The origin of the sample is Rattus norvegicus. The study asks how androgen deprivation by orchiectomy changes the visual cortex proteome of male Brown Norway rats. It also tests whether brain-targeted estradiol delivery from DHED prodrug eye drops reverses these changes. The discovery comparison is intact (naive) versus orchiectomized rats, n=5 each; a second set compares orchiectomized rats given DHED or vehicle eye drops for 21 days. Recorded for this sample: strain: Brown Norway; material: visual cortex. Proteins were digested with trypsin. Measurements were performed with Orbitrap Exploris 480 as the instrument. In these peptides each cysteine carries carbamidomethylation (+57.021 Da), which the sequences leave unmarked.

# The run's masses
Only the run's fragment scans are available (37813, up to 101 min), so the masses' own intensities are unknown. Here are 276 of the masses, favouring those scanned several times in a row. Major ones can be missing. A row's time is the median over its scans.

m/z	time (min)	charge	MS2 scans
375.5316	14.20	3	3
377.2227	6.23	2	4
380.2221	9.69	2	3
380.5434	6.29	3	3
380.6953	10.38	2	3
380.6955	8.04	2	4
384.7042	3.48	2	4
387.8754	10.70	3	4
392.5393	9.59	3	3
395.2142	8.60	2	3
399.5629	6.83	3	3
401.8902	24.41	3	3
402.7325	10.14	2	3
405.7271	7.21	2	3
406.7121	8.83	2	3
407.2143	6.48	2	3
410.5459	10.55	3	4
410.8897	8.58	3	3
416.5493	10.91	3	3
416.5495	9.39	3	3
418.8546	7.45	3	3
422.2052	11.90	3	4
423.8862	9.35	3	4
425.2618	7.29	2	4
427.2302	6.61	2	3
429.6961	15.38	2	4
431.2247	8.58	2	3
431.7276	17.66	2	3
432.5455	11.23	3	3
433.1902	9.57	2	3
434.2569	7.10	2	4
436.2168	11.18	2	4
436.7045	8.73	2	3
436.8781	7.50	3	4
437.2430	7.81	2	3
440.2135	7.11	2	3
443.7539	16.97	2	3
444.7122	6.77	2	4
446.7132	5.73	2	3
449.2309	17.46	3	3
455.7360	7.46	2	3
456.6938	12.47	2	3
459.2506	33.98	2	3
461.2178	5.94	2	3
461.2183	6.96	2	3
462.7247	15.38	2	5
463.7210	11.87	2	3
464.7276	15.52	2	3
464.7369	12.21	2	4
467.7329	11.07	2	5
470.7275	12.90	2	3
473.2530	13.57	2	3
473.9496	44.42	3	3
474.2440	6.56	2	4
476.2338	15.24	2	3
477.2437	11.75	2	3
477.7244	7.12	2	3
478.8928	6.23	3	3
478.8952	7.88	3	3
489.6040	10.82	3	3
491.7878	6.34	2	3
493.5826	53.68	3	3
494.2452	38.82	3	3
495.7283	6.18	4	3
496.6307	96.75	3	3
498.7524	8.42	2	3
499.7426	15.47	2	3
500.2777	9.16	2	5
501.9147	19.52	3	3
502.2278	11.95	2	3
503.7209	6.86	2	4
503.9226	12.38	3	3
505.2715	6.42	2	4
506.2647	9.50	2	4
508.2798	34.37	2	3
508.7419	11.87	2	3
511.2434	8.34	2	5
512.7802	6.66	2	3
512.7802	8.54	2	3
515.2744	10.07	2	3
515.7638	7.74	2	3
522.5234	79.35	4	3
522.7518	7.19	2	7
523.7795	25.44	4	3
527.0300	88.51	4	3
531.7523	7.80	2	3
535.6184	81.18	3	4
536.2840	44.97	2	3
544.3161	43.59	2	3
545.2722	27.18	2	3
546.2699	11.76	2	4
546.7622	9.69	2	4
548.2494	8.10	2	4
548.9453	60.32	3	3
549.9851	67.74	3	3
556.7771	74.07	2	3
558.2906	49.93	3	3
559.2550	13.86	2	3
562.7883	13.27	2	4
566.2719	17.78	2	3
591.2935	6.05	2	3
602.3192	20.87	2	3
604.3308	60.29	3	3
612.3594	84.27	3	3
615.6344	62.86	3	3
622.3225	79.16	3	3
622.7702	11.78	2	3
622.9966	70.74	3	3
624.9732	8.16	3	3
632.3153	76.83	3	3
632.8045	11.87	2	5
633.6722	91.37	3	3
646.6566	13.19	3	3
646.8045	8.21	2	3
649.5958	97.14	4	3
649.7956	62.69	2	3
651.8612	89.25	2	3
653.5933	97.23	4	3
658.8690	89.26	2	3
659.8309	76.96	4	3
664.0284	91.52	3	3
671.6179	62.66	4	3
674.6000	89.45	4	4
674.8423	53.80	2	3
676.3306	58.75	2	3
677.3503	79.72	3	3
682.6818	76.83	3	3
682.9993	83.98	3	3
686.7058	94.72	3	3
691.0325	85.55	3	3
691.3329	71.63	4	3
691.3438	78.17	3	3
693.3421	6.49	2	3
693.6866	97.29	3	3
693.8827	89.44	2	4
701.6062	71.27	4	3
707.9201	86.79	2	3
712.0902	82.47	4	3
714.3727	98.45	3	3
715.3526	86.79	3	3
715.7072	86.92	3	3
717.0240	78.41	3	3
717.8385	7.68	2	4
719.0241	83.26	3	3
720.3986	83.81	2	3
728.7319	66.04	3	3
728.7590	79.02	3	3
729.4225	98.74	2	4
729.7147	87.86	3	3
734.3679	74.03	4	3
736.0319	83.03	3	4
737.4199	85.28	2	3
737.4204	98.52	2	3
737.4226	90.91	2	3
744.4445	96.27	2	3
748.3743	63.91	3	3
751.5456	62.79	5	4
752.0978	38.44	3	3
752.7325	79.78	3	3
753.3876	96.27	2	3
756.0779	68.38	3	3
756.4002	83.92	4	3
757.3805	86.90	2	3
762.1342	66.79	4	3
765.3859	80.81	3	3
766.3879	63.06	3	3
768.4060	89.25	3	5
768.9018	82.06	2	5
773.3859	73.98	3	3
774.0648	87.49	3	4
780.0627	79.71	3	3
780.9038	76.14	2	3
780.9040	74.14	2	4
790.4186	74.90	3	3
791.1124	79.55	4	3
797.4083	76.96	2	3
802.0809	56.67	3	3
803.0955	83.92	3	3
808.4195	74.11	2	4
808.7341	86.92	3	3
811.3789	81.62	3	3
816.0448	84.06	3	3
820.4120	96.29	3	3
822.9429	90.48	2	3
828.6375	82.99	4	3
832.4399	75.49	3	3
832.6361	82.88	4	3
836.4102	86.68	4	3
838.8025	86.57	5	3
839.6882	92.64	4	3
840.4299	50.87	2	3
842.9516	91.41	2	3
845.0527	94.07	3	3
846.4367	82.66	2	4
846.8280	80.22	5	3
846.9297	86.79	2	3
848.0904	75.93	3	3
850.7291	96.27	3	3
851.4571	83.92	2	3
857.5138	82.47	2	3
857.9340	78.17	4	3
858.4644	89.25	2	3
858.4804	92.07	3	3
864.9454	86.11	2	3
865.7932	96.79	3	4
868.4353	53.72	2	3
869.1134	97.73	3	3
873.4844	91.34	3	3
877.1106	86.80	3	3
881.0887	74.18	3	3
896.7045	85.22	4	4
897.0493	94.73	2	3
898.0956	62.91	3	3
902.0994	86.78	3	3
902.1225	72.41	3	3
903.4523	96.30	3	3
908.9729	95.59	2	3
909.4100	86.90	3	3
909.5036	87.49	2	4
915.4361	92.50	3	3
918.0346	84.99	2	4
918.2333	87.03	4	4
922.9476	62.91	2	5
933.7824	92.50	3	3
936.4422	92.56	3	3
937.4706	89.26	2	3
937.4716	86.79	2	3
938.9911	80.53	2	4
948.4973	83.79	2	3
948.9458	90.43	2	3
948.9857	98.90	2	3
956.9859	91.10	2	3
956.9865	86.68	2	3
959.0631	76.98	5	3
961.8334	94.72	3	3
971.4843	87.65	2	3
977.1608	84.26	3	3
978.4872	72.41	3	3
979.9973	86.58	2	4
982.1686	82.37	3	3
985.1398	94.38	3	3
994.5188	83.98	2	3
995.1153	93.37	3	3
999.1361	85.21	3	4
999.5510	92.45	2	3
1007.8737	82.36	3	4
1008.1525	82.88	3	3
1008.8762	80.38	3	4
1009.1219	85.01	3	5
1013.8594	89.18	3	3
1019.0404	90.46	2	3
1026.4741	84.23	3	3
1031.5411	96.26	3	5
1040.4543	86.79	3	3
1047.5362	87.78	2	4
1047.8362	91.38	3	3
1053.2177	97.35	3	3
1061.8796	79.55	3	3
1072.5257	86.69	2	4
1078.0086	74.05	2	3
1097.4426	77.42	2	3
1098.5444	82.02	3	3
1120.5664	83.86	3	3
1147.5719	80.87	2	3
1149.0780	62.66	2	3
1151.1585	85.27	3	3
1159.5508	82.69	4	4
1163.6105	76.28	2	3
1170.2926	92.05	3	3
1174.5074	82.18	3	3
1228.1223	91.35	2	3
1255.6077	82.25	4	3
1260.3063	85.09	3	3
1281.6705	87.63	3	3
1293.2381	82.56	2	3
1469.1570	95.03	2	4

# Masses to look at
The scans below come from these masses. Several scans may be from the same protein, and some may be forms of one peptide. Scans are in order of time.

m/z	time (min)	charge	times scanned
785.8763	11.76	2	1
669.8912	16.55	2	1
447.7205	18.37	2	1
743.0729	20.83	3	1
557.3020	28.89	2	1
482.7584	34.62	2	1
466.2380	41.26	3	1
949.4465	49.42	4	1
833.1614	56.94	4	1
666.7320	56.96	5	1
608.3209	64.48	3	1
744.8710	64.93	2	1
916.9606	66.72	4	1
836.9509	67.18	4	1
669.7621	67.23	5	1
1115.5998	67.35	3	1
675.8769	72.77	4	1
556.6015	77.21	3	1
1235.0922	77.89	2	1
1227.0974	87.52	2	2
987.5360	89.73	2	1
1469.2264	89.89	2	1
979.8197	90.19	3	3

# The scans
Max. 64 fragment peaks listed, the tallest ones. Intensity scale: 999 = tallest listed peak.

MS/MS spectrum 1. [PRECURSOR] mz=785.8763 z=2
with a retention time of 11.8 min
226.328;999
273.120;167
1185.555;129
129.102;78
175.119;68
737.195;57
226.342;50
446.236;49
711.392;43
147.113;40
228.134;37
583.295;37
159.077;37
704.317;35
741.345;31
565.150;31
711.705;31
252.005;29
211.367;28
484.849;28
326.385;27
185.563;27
Assignments:
- y1+ +K, 147.113
- y4+ +NNA, 446.236
- y5+ +H, 583.295
- y6+ +K, 711.392
- y10+, 1185.555
- b2+ +TG, 159.077
- b3+ +N, 273.120
- y1-H2O+, 129.102
- b13-NH3++, 704.317
Shortlist:
1. TGNLTEEDKHNNAK, 99%
Source protein: Plastin-3 (Pls3, Q63598)

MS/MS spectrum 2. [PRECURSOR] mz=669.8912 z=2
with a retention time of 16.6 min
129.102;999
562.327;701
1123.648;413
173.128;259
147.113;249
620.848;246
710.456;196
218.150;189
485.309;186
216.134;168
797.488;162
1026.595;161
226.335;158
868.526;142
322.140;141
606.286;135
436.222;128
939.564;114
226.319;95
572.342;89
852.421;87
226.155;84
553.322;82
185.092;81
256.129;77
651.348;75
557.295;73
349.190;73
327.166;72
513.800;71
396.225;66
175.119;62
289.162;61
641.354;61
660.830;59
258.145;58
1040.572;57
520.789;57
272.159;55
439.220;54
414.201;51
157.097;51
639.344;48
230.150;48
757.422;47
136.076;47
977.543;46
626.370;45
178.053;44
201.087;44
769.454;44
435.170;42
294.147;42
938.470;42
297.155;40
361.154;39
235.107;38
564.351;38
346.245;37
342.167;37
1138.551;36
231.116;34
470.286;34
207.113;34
Assignments:
- y1+ +K, 147.113
- y5+, 485.309
- y7+ +PK, 710.456
- y8+ +S, 797.488
- y9+ +A, 868.526
- y10+ +A, 939.564
- y10++, 470.286
- y11+ +S, 1026.595
- y11++, 513.800
- y12+ +P, 1123.648
- y12++, 562.327
- y13++ +K, 626.370
- b2+ +SK, 216.134
- y1-H2O+, 129.102
- y12-H2O++, 553.322
- PSA internal, 256.129
- PSAA internal, 327.166
- PSAAS internal, 414.201
- PKPGAL internal, 564.351
Shortlist:
1. SKPSAASPKPGALK, 98%
Source protein: Microtubule-associated protein 1B (Map1b, P15205)

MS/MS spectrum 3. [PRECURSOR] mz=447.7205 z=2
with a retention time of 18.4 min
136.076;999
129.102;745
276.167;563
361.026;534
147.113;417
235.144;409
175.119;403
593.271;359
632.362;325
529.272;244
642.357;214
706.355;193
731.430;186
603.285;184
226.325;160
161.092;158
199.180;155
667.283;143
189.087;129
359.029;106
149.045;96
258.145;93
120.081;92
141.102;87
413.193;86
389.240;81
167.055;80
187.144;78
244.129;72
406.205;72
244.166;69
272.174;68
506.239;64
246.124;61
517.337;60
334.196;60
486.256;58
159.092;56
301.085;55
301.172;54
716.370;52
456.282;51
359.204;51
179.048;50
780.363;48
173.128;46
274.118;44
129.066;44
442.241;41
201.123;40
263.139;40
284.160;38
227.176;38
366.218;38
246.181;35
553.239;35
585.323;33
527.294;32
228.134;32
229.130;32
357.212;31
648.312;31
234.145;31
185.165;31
Assignments:
- y1+ +R, 175.119
- y2+ +P, 272.174
- y3+ +S, 359.204
- y4+ +M(ox), 506.239
- y5+ +S, 593.271
- y6+ +L, 706.355
- b2+ +ST, 189.087
- y4-CH4SO+, 442.241
- y5-CH4SO+, 529.272
- y6-CH4SO+, 642.357
- b3-H2O+, 284.160
- a2+, 161.092
Shortlist:
1. STLSM(ox)SPR, 99%
Source protein: Protein phosphatase 1 regulatory subunit 1A (Ppp1r1a, P19103)
Probable second peptide in the scan: YVDKLEK/2 at m/z 447.75, with y1+ 147.113, b2+ 263.139, y3+ 389.240, y4+ 517.337, y5+ 632.362, y6+ 731.430

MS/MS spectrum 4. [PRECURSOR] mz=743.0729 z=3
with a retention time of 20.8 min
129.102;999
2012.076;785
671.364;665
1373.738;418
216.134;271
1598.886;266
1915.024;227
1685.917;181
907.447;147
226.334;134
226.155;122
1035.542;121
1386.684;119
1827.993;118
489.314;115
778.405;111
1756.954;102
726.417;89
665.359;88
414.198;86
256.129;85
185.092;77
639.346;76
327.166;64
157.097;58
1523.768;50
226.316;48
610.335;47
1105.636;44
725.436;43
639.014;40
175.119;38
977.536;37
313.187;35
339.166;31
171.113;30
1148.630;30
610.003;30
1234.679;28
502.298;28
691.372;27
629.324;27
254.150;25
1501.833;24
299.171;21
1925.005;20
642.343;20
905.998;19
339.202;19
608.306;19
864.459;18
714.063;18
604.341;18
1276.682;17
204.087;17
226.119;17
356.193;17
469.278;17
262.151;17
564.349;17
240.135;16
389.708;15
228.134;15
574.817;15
Compared with scan 2, this peptide measures about 888.43 Da heavier. Recurring here: scan 2's b2+. Shifted by that mass: scan 2's y1+ to 1035.542 (y9+ here), y5+ to 1373.738 (y13+ here), y7+ to 1598.886 (y15+ here), y8+ to 1685.917 (y16+ here), y9+ to 1756.954 (y17+ here).
Assignments:
- y1+ +R, 175.119
- y2+ +S, 262.151
- y4+ +KV, 489.314
- y5+ +D, 604.341
- y6+ +S, 691.372
- y7+ +S, 778.405
- y7++, 389.708
- y8+ +E, 907.447
- y9+ +K, 1035.542
- y10+ +L, 1148.630
- y10++, 574.817
- y11++ +A, 610.335
- y12+ +G, 1276.682
- y13+ +P, 1373.738
- y14+ +K, 1501.833
- y15+ +P, 1598.886
- y16+ +S, 1685.917
- y17+ +A, 1756.954
- y18+ +A, 1827.993
- y19+ +S, 1915.024
- y19+++, 639.014
- y20+ +P, 2012.076
- y20+++, 671.364
- y21+++ +K, 714.063
- b2+ +SK, 216.134
- b3+ +P, 313.187
- b3++, 157.097
- b7+, 629.324
- PS internal, 185.092
- PGA internal, 226.119
- KP internal, 226.155
- PSA internal, 256.129
- PSAA internal, 327.166
- PGAL internal, 339.202
- PSAAS internal, 414.198
- PKPGAL internal, 564.349
- y19+++ iso1, 639.346
Shortlist:
1. SKPSAASPKPGALKESSDKVSR, 99%
Source protein: Microtubule-associated protein 1B (Map1b, P15205)

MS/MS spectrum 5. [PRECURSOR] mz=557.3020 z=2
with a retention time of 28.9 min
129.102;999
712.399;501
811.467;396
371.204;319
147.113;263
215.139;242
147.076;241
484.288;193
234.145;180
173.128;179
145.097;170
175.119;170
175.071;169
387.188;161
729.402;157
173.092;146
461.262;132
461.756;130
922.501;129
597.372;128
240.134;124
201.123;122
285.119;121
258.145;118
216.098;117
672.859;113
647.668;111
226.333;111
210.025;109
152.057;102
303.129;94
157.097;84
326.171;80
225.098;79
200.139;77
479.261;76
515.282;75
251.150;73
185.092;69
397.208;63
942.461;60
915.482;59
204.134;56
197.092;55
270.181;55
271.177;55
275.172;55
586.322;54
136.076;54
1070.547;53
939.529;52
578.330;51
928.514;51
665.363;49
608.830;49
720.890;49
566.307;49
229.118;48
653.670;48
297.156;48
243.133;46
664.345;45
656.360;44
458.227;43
Assignments:
- y1+ +K, 147.113
- y2+ +S, 234.145
- y3+ +H, 371.204
- y4+ +L, 484.288
- y5+ +I, 597.372
- y6+ +D, 712.399
- y7+ +V, 811.467
- y8+ +Q, 939.529
- b2+ +SS, 175.071
- b3+ +Q, 303.129
- y1-H2O+, 129.102
- y8-NH3+, 922.501
- y8-H2O++, 461.262
- y8-NH3++, 461.756
- b3-H2O+, 285.119
- a2+, 147.076
- DILH internal, 479.261
Shortlist:
1. SSQVDILHSK, 90%
Source protein: Ermin (Ermn, Q5RJL0)

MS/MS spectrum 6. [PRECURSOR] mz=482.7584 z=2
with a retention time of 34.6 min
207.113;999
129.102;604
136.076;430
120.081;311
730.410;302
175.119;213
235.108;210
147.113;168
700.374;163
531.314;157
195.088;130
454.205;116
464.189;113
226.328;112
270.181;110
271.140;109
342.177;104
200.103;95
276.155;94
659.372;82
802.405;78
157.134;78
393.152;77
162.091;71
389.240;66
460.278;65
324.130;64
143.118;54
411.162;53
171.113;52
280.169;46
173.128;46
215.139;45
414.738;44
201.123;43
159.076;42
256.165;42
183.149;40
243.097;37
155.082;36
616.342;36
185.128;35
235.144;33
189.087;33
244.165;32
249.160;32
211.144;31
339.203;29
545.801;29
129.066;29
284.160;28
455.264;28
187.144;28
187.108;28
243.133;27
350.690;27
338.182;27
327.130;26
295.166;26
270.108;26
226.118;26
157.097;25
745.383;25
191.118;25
Assignments:
- y1+ +K, 147.113
- y2+ +E, 276.155
- y3+ +I, 389.240
- y4+ +A, 460.278
- y5+ +A, 531.314
- y6+ +Q, 659.372
- y7+ +A, 730.410
- b2+ +SF, 235.108
- y1-H2O+, 129.102
- a2+, 207.113
- AAI internal, 256.165
- AQA internal, 271.140
- AQAA internal, 342.177
- imm(F), 120.081
Shortlist:
1. SFAQAAIEK, 99%
Source protein: Isoleucine--tRNA ligase, mitochondrial (Iars2, A0A0G2K261)

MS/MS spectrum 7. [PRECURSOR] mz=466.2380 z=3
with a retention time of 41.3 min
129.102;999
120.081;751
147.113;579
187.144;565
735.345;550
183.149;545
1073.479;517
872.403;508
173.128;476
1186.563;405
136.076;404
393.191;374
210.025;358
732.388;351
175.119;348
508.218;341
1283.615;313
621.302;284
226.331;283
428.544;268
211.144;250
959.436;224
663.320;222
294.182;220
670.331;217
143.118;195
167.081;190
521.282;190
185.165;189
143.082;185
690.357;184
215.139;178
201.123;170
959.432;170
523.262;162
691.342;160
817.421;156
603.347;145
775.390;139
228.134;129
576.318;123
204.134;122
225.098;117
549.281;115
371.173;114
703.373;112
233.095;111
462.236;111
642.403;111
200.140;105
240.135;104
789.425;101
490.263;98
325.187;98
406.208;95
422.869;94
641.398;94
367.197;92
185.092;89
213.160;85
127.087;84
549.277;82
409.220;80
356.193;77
Assignments:
- y1+ +R, 175.119
- y3+ +MS, 393.191
- y4+ +D, 508.218
- y5+ +L, 621.302
- y6+ +N, 735.345
- y7+ +H, 872.403
- y8+ +S, 959.436
- y9+ +N, 1073.479
- y10+ +L, 1186.563
- y11+ +P, 1283.615
- y11+++, 428.544
- b2+ +IP, 211.144
- a2+, 183.149
- PLN internal, 325.187
- PLNSH internal, 549.277
- PLNSHN internal, 663.320
Shortlist:
1. IPLNSHNLDMSR, 99%
Source protein: Ermin (Ermn, Q5RJL0)
Probable second peptide in the scan: LNQLWEK/2 at m/z 465.76, with y1+ 147.113, b2+ 228.134, b3+ 356.193, y3+ 462.236, y5+ 703.373, y6+ 817.421

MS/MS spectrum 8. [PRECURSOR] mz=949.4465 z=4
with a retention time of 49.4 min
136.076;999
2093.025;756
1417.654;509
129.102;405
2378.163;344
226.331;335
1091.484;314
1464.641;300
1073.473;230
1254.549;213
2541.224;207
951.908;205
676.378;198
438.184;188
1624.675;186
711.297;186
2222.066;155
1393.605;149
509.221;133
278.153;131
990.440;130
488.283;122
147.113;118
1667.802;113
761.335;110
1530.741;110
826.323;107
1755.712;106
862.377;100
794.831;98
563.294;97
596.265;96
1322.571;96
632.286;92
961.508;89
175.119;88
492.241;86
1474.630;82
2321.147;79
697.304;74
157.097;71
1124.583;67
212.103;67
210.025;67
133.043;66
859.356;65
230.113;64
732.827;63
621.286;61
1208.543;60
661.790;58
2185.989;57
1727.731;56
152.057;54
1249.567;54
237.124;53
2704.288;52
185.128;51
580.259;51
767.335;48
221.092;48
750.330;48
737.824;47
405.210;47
Assignments:
- y1+ +K, 147.113
- y4+ +GNS, 405.210
- y5+ +S, 492.241
- y6+ +E, 621.286
- y7+ +E, 750.330
- y11+, 1249.567
- y13+ +PA, 1417.654
- y14+ +L, 1530.741
- y15+ +H, 1667.802
- y19+, 2093.025
- y20+ +E, 2222.066
- y21+ +V, 2321.147
- y22+ +G, 2378.163
- y23+ +Y, 2541.224
- y24+ +Y, 2704.288
- b6+, 632.286
- b7+ +E, 761.335
- b8+ +T, 862.377
- b9+ +Q, 990.440
- b10+ +T, 1091.484
- b11+ +Y, 1254.549
- b13+ +YG, 1474.630
- b13++, 737.824
- y1-H2O+, 129.102
- b3-H2O++, 157.097
- b10-H2O+, 1073.473
- TQ-H2O internal, 212.103
- YG internal, 221.092
- TQ internal, 230.113
- PSLQH internal, 563.294
- PSLQHL internal, 676.378
- imm(Y), 136.076
Shortlist:
1. KTTDADETQTYYGVEPSLQHLPAKENQEESGNSK, 99%
Source protein: Ermin (Ermn, Q5RJL0)

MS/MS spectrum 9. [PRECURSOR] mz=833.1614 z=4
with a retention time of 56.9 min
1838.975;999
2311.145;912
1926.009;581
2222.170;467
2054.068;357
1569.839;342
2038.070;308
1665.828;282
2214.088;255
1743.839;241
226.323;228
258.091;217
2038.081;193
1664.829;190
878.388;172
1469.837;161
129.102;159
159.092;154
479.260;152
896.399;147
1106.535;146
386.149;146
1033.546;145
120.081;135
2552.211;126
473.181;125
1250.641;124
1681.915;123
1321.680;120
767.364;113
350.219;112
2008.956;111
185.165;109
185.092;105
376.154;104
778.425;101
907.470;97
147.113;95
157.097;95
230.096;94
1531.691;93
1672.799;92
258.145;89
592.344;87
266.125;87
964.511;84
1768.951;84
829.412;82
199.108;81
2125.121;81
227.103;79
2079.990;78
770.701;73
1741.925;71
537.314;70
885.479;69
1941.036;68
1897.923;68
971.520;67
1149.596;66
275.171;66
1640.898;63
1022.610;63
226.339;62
Assignments:
- y1+ +K, 147.113
- y2+ +Q, 275.171
- y4+ +GF, 479.260
- y5+ +L, 592.344
- y6+ +W, 778.425
- y7+ +E, 907.470
- y9+ +EI, 1149.596
- y10+ +T, 1250.641
- y11+ +A, 1321.680
- y14++ +AHQ, 829.412
- b3+ +IVH, 350.219
- b14+, 1672.799
- b15+ +A, 1743.839
- b17+ +HQ, 2008.956
- b18+ +A, 2079.990
- b20+++ +TE, 770.701
- b22+ +IE, 2552.211
- y1-H2O+, 129.102
- y2-NH3+, 258.145
- a2+, 185.165
- imm(F), 120.081
- imm(W), 159.092
Shortlist:
1. IVHQHLEQREDESAAHQATEIEWLGFQK, 90%
Source protein: Ermin (Ermn, Q5RJL0)

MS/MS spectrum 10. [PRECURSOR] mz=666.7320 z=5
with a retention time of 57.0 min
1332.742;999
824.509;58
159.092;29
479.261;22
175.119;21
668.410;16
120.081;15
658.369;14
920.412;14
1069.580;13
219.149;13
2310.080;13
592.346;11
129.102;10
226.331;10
Assignments:
- y4+, 479.261
- y5+ +L, 592.346
- b20+, 2310.080
- y1-H2O+, 129.102
- imm(F), 120.081
- imm(W), 159.092
Shortlist:
1. IVHQHLEQREDESAAHQATEIEWLGFQK, 60%
Source protein: Ermin (Ermn, Q5RJL0), if the peptide is right

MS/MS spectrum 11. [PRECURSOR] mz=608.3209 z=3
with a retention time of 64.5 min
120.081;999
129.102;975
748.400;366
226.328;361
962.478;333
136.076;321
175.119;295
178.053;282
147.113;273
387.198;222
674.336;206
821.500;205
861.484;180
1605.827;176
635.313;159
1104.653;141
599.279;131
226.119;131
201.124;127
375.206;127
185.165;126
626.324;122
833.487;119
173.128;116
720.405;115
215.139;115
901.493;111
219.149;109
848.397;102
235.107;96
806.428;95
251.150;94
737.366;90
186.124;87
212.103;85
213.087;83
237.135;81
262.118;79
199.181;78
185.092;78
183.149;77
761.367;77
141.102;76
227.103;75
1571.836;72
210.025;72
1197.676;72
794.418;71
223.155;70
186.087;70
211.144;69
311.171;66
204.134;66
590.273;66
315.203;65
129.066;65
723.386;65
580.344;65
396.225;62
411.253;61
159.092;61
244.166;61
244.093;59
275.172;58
Assignments:
- y1+ +K, 147.113
- y3+ +PM, 375.206
- y6+ +TNF, 737.366
- y8+ +PQ, 962.478
- b5+, 635.313
- b6+ +L, 748.400
- b7+ +L, 861.484
- y1-H2O+, 129.102
- y7-NH3+, 848.397
- a6+, 720.405
- a7+, 833.487
- imm(F), 120.081
- imm(Y), 136.076
Shortlist:
1. YRDTVLLPQTNFPMK, 90%
Source protein: Isoleucine--tRNA ligase, mitochondrial (Iars2, A0A0G2K261)

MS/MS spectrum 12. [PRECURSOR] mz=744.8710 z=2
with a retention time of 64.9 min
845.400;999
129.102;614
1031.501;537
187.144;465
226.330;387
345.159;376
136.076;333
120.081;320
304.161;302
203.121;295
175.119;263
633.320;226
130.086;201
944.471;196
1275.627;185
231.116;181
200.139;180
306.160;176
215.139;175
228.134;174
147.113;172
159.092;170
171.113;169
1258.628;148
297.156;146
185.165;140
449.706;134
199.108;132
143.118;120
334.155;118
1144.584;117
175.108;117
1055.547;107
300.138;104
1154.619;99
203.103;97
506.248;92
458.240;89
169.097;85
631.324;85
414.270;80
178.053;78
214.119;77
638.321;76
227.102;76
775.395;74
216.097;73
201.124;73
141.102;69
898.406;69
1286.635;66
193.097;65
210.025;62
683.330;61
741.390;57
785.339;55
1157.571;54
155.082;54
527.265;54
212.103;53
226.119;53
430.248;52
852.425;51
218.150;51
Assignments:
- y1+ +R, 175.119
- y2+ +E, 304.161
- y5+ +TID, 633.320
- y7+ +PD, 845.400
- y8+ +V, 944.471
- y9+ +S, 1031.501
- y10+ +L, 1144.584
- y11+ +N, 1258.628
- b2+ +MV, 231.116
- b3+ +N, 345.159
- b4+ +L, 458.240
- b7+ +SVP, 741.390
- b5-H2O+, 527.265
- a2+, 203.121
- a4+, 430.248
Shortlist:
1. MVNLSVPDTIDER, 99%
Source protein: a variant or close relative of Plastin-3 (Pls3, Q63598)

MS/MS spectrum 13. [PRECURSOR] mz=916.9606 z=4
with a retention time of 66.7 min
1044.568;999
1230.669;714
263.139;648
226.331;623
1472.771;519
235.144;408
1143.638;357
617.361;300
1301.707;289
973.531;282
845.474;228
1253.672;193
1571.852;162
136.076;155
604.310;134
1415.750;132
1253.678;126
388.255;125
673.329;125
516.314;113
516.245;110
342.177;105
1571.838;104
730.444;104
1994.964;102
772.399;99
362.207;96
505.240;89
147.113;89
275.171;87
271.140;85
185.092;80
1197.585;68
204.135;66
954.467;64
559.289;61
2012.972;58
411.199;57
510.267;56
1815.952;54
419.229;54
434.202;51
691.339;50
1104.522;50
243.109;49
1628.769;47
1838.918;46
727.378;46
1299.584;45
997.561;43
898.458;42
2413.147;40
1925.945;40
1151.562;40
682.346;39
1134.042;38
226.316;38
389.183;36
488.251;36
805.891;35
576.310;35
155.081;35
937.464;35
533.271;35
Assignments:
- y1+ +K, 147.113
- y2+ +G, 204.135
- y12+, 1253.672
- b15+, 1628.769
- b17+ +PL, 1838.918
- b18+ +S, 1925.945
- b19+ +S, 2012.972
- b15-H2O++, 805.891
- b18-H2O++, 954.467
- b19-H2O+, 1994.964
- b22-NH3++, 1134.042
- b23-H2O++, 1197.585
Shortlist:
1. EGSPLKEESLAREDSPLSSPSSQPGTPDEQLVLGK, 60%
Source protein: Ermin (Ermn, Q5RJL0), if the peptide is right
Probable second peptide in the scan: VYVGNASVAQDITQLQK/2 at m/z 917.49, with b2+ 263.139, y2+ 275.171, b3+ 362.207, y3+ 388.255, b4+ 419.229, y4+ 516.314, b5+ 533.271, b6+ 604.310, y5+ 617.361, b7+ 691.339, y6+ 730.444, y7+ 845.474, y8+ 973.531, y9+ 1044.568, y10+ 1143.638, y11+ 1230.669, y12+ 1301.707, y13+ 1415.750, y14+ 1472.771, y15+ 1571.838

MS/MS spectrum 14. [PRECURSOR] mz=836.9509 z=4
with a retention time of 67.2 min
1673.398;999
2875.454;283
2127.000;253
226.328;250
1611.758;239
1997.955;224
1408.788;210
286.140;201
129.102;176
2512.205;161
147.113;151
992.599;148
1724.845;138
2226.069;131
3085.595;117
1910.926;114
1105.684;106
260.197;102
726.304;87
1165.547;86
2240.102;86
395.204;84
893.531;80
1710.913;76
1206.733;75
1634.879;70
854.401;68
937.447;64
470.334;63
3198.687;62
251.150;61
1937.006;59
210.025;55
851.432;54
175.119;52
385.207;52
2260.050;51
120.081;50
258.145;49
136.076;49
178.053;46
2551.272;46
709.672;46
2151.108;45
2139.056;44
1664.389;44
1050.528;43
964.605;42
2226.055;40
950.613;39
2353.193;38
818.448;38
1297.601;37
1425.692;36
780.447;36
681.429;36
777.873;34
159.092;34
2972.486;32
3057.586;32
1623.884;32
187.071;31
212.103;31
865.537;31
Assignments:
- y1+ +K, 147.113
- y2+ +L, 260.197
- y4+ +PL, 470.334
- y6+ +PN, 681.429
- y8+ +RI, 950.613
- y14+, 1634.879
- y19+, 2139.056
- y20+ +T, 2240.102
- y21+ +L, 2353.193
- b7+, 780.447
- b8+ +L, 893.531
- b9+ +V, 992.599
- b10+ +L, 1105.684
- b11+ +T, 1206.733
- b13+ +SD, 1408.788
- b15+ +QS, 1623.884
- b16+ +S, 1710.913
- b18+ +PE, 1937.006
- b20+ +VD, 2151.108
- b23+ +EDR, 2551.272
- b26+ +IPN, 2875.454
- b27+ +P, 2972.486
- b28+ +L, 3085.595
- b29+ +L, 3198.687
- y1-H2O+, 129.102
- a8+, 865.537
- a9+, 964.605
- a28+, 3057.586
Shortlist:
1. RRPTPATLVLTSDQSSPEVDEDRIPNPLLK, 99%
Source protein: Protein phosphatase 1 regulatory subunit 1A (Ppp1r1a, P19103)
Probable second peptide in the scan: ADVVESWIGEKENSLKTDDYGR/3 at m/z 837.74, with y1+ 175.119, b2+ 187.071, b3+ 286.140, b4+ 385.207, y3+ 395.204, y6+ 726.304, y7+ 854.401, y11+ 1297.601, y12+ 1425.692, y14+ 1611.758, y15+ 1724.845, y16+ 1910.926, y17+ 1997.955, y18+ 2127.000, y19+ 2226.069

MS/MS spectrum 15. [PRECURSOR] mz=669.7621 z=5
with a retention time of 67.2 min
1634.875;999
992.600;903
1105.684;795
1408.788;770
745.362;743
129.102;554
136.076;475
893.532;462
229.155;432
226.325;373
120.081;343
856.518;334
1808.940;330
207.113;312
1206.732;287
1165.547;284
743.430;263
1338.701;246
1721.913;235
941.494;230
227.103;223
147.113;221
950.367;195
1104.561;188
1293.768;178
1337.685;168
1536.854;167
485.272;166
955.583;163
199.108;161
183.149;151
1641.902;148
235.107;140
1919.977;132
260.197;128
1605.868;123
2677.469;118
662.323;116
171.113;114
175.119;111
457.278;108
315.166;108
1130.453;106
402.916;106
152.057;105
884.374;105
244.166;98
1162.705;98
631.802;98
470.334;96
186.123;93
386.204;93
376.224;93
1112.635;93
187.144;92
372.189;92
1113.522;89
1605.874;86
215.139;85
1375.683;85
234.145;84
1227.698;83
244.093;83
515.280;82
The same neutral mass as scan 14, at another charge and at about the same time. Shared peaks include scan 14's b9+, b10+, b11+, b13+, y1+, y2+, y4+ and y14+.
Assignments:
- y1+ +K, 147.113
- y2+ +L, 260.197
- y3++ +L, 187.144
- y4+ +P, 470.334
- y14+, 1634.875
- y15+ +S, 1721.913
- y16+ +S, 1808.940
- b8+, 893.532
- b9+ +V, 992.600
- b10+ +L, 1105.684
- b11+ +T, 1206.732
- b11+++, 402.916
- b12+ +S, 1293.768
- b13+ +D, 1408.788
- b14+ +Q, 1536.854
- y1-H2O+, 129.102
- b15-H2O+, 1605.874
- b18-NH3+, 1919.977
- PT-CO internal, 171.113
- PT internal, 199.108
- TL internal, 215.139
- PE internal, 227.103
- DQ internal, 244.093
Shortlist:
1. RRPTPATLVLTSDQSSPEVDEDRIPNPLLK, 90%
Source protein: Protein phosphatase 1 regulatory subunit 1A (Ppp1r1a, P19103)

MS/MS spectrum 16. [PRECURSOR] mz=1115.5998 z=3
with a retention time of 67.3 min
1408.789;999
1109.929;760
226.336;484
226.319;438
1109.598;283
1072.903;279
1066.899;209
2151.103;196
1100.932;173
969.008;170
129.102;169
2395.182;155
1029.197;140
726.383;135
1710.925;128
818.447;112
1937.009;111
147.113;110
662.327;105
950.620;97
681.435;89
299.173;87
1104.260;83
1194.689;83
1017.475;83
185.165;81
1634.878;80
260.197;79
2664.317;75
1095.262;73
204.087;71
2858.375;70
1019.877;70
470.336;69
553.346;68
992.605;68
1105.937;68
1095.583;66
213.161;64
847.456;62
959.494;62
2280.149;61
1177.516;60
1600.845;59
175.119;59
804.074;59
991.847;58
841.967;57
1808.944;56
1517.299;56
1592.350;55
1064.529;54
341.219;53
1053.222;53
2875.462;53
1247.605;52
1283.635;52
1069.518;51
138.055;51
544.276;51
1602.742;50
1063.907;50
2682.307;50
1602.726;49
Same neutral mass as scan 14, at another charge and at about the same time. Shared peaks include that scan's b20+, b26+, y1+, y2+, y4+, y6+, y8+ and y14+.
Assignments:
- y1+ +K, 147.113
- y2+ +L, 260.197
- y4+ +PL, 470.336
- y6+ +PN, 681.435
- y6++, 341.219
- y8+ +RI, 950.620
- y10+ +ED, 1194.689
- y14+, 1634.878
- y16+ +SS, 1808.944
- b9+, 992.605
- b10++ +L, 553.346
- b13+ +TSD, 1408.789
- b16+ +QSS, 1710.925
- b18+ +PE, 1937.009
- b18++, 969.008
- b20+ +VD, 2151.103
- b21+ +E, 2280.149
- b22+ +D, 2395.182
- b26+, 2875.462
- y1-H2O+, 129.102
- b16-NH3++, 847.456
- precursor-H2O+++, 1109.598
- precursor-NH3+++, 1109.929
- LV-CO internal, 185.165
- LV internal, 213.161
Shortlist:
1. RRPTPATLVLTSDQSSPEVDEDRIPNPLLK, 90%
Source protein: Protein phosphatase 1 regulatory subunit 1A (Ppp1r1a, P19103)

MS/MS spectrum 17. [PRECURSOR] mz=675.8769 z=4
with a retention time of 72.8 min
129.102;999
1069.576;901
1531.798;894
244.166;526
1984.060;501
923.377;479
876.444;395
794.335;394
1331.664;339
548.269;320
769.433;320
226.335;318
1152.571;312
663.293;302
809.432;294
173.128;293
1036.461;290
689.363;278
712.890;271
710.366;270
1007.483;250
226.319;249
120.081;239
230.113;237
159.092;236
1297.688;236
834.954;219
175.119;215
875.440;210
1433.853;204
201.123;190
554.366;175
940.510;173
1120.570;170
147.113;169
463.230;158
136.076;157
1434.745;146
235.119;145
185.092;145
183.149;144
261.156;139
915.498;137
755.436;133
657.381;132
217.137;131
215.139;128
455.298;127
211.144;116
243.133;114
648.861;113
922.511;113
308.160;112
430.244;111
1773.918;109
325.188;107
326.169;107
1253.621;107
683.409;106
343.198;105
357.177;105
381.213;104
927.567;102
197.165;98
Assignments:
- y1+ +R, 175.119
- y9+, 1069.576
- y11+ +LD, 1297.688
- y12+ +H, 1434.745
- y13+ +P, 1531.798
- y15+ +LE, 1773.918
- y17+ +PL, 1984.060
- b8+, 927.567
- LDP internal, 326.169
- PHLD internal, 463.230
- imm(F), 120.081
Shortlist:
1. KIQFTVPLLEPHLDPEAAEQIRR, 90%
Source protein: Protein phosphatase 1 regulatory subunit 1A (Ppp1r1a, P19103)
Probable second peptide in the scan: KLNVVEQEKIDQLMIEMDGTENK/4 at m/z 676.84, with y1+ 147.113, y2+ 261.156, b4+ 455.298, y5+ 548.269, b5+ 554.366, y6+ 663.293, b6+ 683.409, y7+ 794.335, y8+ 923.377, b8+ 940.510, y9+ 1036.461

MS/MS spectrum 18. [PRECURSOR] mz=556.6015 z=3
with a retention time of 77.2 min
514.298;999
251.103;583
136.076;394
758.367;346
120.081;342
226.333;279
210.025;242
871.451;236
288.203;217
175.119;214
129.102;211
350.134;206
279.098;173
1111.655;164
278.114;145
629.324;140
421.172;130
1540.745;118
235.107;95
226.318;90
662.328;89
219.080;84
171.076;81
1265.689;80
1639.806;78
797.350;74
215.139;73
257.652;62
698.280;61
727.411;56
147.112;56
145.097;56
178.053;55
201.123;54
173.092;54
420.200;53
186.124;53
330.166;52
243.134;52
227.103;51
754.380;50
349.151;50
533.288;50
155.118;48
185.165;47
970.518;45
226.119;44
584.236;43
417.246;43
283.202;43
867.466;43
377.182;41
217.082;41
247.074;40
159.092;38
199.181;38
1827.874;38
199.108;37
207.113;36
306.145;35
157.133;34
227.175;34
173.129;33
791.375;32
Assignments:
- y1+ +R, 175.119
- y2+ +L, 288.203
- y3+ +E, 417.246
- y4+ +P, 514.298
- y4++, 257.652
- y5+ +D, 629.324
- y6+ +E, 758.367
- y7+ +L, 871.451
- y8+ +V, 970.518
- b2+ +DY, 279.098
- b3+ +A, 350.134
- b4+ +A, 421.172
- b5+ +Y, 584.236
- b6+ +N, 698.280
- b7+ +V, 797.350
- a2+, 251.103
- PE-CO internal, 199.108
- YA-CO internal, 207.113
- LE-CO internal, 215.139
- PE internal, 227.103
- YA internal, 235.107
- LE internal, 243.134
- YN internal, 278.114
- YAA internal, 306.145
- AYN internal, 349.151
- YNV internal, 377.182
- imm(Y), 136.076
Shortlist:
1. DYAAYNVLEDPELR, 99%
Source protein: Glutaredoxin-related protein 5, mitochondrial (Glrx5, D4ADD7)
Probable second peptide in the scan: ERVLTQLLGMVCDVRPQVHPNYR/5 at m/z 556.89, with b6+ 727.411, y10+ 1265.689, y12+ 1540.745, y13+ 1639.806, y15+ 1827.874

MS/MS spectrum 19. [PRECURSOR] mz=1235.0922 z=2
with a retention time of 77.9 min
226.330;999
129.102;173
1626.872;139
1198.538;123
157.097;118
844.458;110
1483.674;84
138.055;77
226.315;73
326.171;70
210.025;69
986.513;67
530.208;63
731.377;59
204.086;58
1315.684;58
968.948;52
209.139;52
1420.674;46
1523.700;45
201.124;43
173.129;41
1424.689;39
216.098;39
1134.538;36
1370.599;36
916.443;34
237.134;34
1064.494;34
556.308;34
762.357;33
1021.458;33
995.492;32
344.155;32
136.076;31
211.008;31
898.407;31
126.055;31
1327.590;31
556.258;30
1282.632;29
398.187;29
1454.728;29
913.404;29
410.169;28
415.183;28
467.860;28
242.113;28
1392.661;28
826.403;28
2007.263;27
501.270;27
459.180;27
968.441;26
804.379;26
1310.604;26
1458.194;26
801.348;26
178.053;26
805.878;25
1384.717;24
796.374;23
Assignments:
- y10+, 986.513
- y14+, 1454.728
- b2+ +GV, 157.097
- b13+, 1370.599
- b14+ +L, 1483.674
- y6-H2O+, 556.308
- a2+, 129.102
Shortlist:
1. GVEPSTEDLSAHM(ox)LPLDSQGASLV, 60%
Source protein: Protein phosphatase 1 regulatory subunit 1A (Ppp1r1a, P19103), if the peptide is right
Probable second peptide in the scan: KGESVMVLPTLPEEEAKQLFPK/2 at m/z 1235.67, with b5+ 501.270, b7+ 731.377, b8+ 844.458, y11+ 1315.684, y14+ 1626.872

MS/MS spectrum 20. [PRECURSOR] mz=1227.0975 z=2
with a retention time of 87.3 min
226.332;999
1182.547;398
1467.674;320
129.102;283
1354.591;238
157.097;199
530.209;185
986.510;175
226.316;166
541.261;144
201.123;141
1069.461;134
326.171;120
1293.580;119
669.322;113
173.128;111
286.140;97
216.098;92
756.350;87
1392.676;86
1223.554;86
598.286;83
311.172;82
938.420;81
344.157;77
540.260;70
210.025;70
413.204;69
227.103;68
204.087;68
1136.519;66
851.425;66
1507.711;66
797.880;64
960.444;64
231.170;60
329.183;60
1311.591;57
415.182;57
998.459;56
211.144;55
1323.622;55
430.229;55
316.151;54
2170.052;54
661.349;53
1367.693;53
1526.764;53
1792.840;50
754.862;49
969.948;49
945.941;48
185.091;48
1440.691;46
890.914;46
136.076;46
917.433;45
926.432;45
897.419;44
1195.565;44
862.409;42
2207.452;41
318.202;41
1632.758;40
Assignments:
- y2+ +LV, 231.170
- y3+ +S, 318.202
- y7+, 661.349
- y10+ +PLD, 986.510
- y13+ +HML, 1367.693
- b2+ +GV, 157.097
- b3+ +E, 286.140
- b12+, 1223.554
- b13+ +M, 1354.591
- b14+ +L, 1467.674
- b17+ +PLD, 1792.840
- a2+, 129.102
- GAS internal, 216.098
- DLS internal, 316.151
- VEP internal, 326.171
- GASL internal, 329.183
- SQGA internal, 344.157
- VEPS internal, 413.204
- EPST internal, 415.182
- PSTED internal, 530.209
- PLDSQ internal, 541.261
- PLDSQG internal, 598.286
Shortlist:
1. GVEPSTEDLSAHMLPLDSQGASLV, 90%
Source protein: Protein phosphatase 1 regulatory subunit 1A (Ppp1r1a, P19103)

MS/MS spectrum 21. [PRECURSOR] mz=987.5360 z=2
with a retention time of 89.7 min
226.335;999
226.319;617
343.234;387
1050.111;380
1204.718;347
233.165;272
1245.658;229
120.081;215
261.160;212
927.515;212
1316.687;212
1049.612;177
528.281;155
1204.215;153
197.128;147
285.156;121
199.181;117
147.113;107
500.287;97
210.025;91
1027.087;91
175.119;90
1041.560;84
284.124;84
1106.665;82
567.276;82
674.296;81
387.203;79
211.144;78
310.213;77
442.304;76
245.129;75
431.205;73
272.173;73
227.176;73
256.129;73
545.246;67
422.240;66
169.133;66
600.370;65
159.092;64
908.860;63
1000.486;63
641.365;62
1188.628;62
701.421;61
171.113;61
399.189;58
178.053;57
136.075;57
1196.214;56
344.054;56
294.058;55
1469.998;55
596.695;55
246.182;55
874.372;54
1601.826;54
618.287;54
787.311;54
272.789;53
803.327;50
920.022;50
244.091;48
Assignments:
- y1+ +K, 147.113
- y2+ +V, 246.182
- y3+ +P, 343.234
- y4+ +V, 442.304
- y6+ +AS, 600.370
- y7+ +T, 701.421
- y9+ +PE, 927.515
- y10+ +N, 1041.560
- y11+ +F, 1188.628
- y12+ +G, 1245.658
- y13+ +A, 1316.687
- b2+ +FL, 261.160
- b5-NH3+, 528.281
- b6-NH3+, 641.365
- a2+, 233.165
- LGN internal, 285.156
- PETA internal, 399.189
- imm(F), 120.081
Shortlist:
1. FLLGNLAGFNPETASVPVK, 99%
Source protein: Isoleucine--tRNA ligase, mitochondrial (Iars2, A0A0G2K261)

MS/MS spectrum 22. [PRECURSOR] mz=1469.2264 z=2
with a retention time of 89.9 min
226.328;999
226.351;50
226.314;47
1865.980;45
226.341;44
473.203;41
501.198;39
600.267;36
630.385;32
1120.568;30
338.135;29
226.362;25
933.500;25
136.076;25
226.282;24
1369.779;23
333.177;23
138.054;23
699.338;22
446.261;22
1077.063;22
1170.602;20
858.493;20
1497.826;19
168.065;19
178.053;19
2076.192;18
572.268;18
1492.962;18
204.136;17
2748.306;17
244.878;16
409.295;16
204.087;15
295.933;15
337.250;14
Assignments:
- y2+ +GK, 204.136
- y3+ +E, 333.177
- y4+ +L, 446.261
- y6+ +AL, 630.385
- y8+ +LD, 858.493
- y14+, 1497.826
- y18++, 933.500
- b3+ +SSY, 338.135
- b4+ +Y, 501.198
- b5+ +V, 600.267
- b6+ +V, 699.338
- a4+, 473.203
- a5+, 572.268
- imm(Y), 136.076
Shortlist:
1. SSYYVVSGNDPAAEEPSRAVLDALLEGK, 90%
Source protein: Microtubule-associated protein 1B (Map1b, P15205)

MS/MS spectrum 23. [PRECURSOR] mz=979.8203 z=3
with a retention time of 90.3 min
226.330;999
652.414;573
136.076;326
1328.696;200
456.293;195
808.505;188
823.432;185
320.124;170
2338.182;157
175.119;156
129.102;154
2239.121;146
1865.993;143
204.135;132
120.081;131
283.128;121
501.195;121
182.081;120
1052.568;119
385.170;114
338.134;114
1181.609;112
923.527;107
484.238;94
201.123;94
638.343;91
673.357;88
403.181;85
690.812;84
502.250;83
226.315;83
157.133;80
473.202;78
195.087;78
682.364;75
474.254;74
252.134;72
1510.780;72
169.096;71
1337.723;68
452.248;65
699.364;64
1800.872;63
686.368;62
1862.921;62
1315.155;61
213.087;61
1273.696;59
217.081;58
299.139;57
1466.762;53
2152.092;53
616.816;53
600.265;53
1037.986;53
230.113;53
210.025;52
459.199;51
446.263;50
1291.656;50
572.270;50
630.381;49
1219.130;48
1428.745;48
The same neutral mass as scan 22, at another charge and at about the same time. The peaks in common include scan 22's b3+, b4+, b5+, y2+, y4+ and y6+.
Assignments:
- y2+ +GK, 204.135
- y4+ +LE, 446.263
- y6+ +AL, 630.381
- y18+, 1865.993
- y21+ +GND, 2152.092
- y22+ +S, 2239.121
- y23+ +V, 2338.182
- y24++ +V, 1219.130
- b3+ +SSY, 338.134
- b4+ +Y, 501.195
- b5+ +V, 600.265
- y1-H2O+, 129.102
- y25-H2O++, 1291.656
- b3-H2O+, 320.124
- a4+, 473.202
- a5+, 572.270
- imm(Y), 136.076
Shortlist:
1. SSYYVVSGNDPAAEEPSRAVLDALLEGK, 90%
Source protein: Microtubule-associated protein 1B (Map1b, P15205)
Probable second peptide in the scan: HKSEVEIPATVTAFVFEEDGVPVPALR/3 at m/z 979.86, with y1+ 175.119, y4+ 456.293, y6+ 652.414, y8+ 808.505, b7+ 823.432, y9+ 923.527, y10+ 1052.568, y11+ 1181.609, b14+ 1510.780

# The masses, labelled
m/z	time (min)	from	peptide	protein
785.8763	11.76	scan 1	TGNLTEEDKHNNAK	Pls3
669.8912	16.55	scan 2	SKPSAASPKPGALK	Map1b
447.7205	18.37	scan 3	STLSM(ox)SPR	Ppp1r1a
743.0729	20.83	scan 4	SKPSAASPKPGALKESSDKVSR	Map1b
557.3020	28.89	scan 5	SSQVDILHSK	Ermn
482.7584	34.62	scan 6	SFAQAAIEK	Iars2
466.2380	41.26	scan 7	IPLNSHNLDMSR	Ermn
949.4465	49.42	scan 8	KTTDADETQTYYGVEPSLQHLPAKENQEESGNSK	Ermn
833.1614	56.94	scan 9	IVHQHLEQREDESAAHQATEIEWLGFQK	Ermn
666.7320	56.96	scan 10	IVHQHLEQREDESAAHQATEIEWLGFQK (uncertain)	Ermn, if the peptide is right
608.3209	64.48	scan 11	YRDTVLLPQTNFPMK	Iars2
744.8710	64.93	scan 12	MVNLSVPDTIDER	a variant or close relative of Pls3
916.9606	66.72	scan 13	EGSPLKEESLAREDSPLSSPSSQPGTPDEQLVLGK (uncertain)	Ermn, if the peptide is right
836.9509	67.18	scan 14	RRPTPATLVLTSDQSSPEVDEDRIPNPLLK	Ppp1r1a
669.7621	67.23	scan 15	RRPTPATLVLTSDQSSPEVDEDRIPNPLLK	Ppp1r1a
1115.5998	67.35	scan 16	RRPTPATLVLTSDQSSPEVDEDRIPNPLLK	Ppp1r1a
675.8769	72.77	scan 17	KIQFTVPLLEPHLDPEAAEQIRR	Ppp1r1a
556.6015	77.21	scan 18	DYAAYNVLEDPELR	Glrx5
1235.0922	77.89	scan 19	GVEPSTEDLSAHM(ox)LPLDSQGASLV (uncertain)	Ppp1r1a, if the peptide is right
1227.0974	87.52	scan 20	GVEPSTEDLSAHMLPLDSQGASLV	Ppp1r1a
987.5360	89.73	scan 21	FLLGNLAGFNPETASVPVK	Iars2
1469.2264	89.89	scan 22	SSYYVVSGNDPAAEEPSRAVLDALLEGK	Map1b
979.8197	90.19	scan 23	SSYYVVSGNDPAAEEPSRAVLDALLEGK	Map1b

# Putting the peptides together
- Scans 1 and 12: 2 peptides of Plastin-3 (Pls3, Q63598) or of its close relatives.
- Scans 2, 4, 22 and 23: 3 peptides of Microtubule-associated protein 1B (Map1b, P15205). These scans cover residues 2258-2279 and 2375-2402 of its 2461 residues.
- Scans 3, 14, 15, 16, 17 and 20: 4 peptides of Protein phosphatase 1 regulatory subunit 1A (Ppp1r1a, P19103). These scans cover residues 9-69 and 148-171 of its 171 residues. Scan 19 may belong here too.
- Scans 5, 7, 8 and 9: 4 peptides of Ermin (Ermn, Q5RJL0). These scans cover residues 31-64, 117-128 and 133-170 of its 282 residues. Scans 10 and 13 may belong here too.
- Scans 6, 11 and 21: 3 peptides of Isoleucine--tRNA ligase, mitochondrial (Iars2, A0A0G2K261). These scans cover residues 60-74, 186-194 and 732-750 of its 986 residues.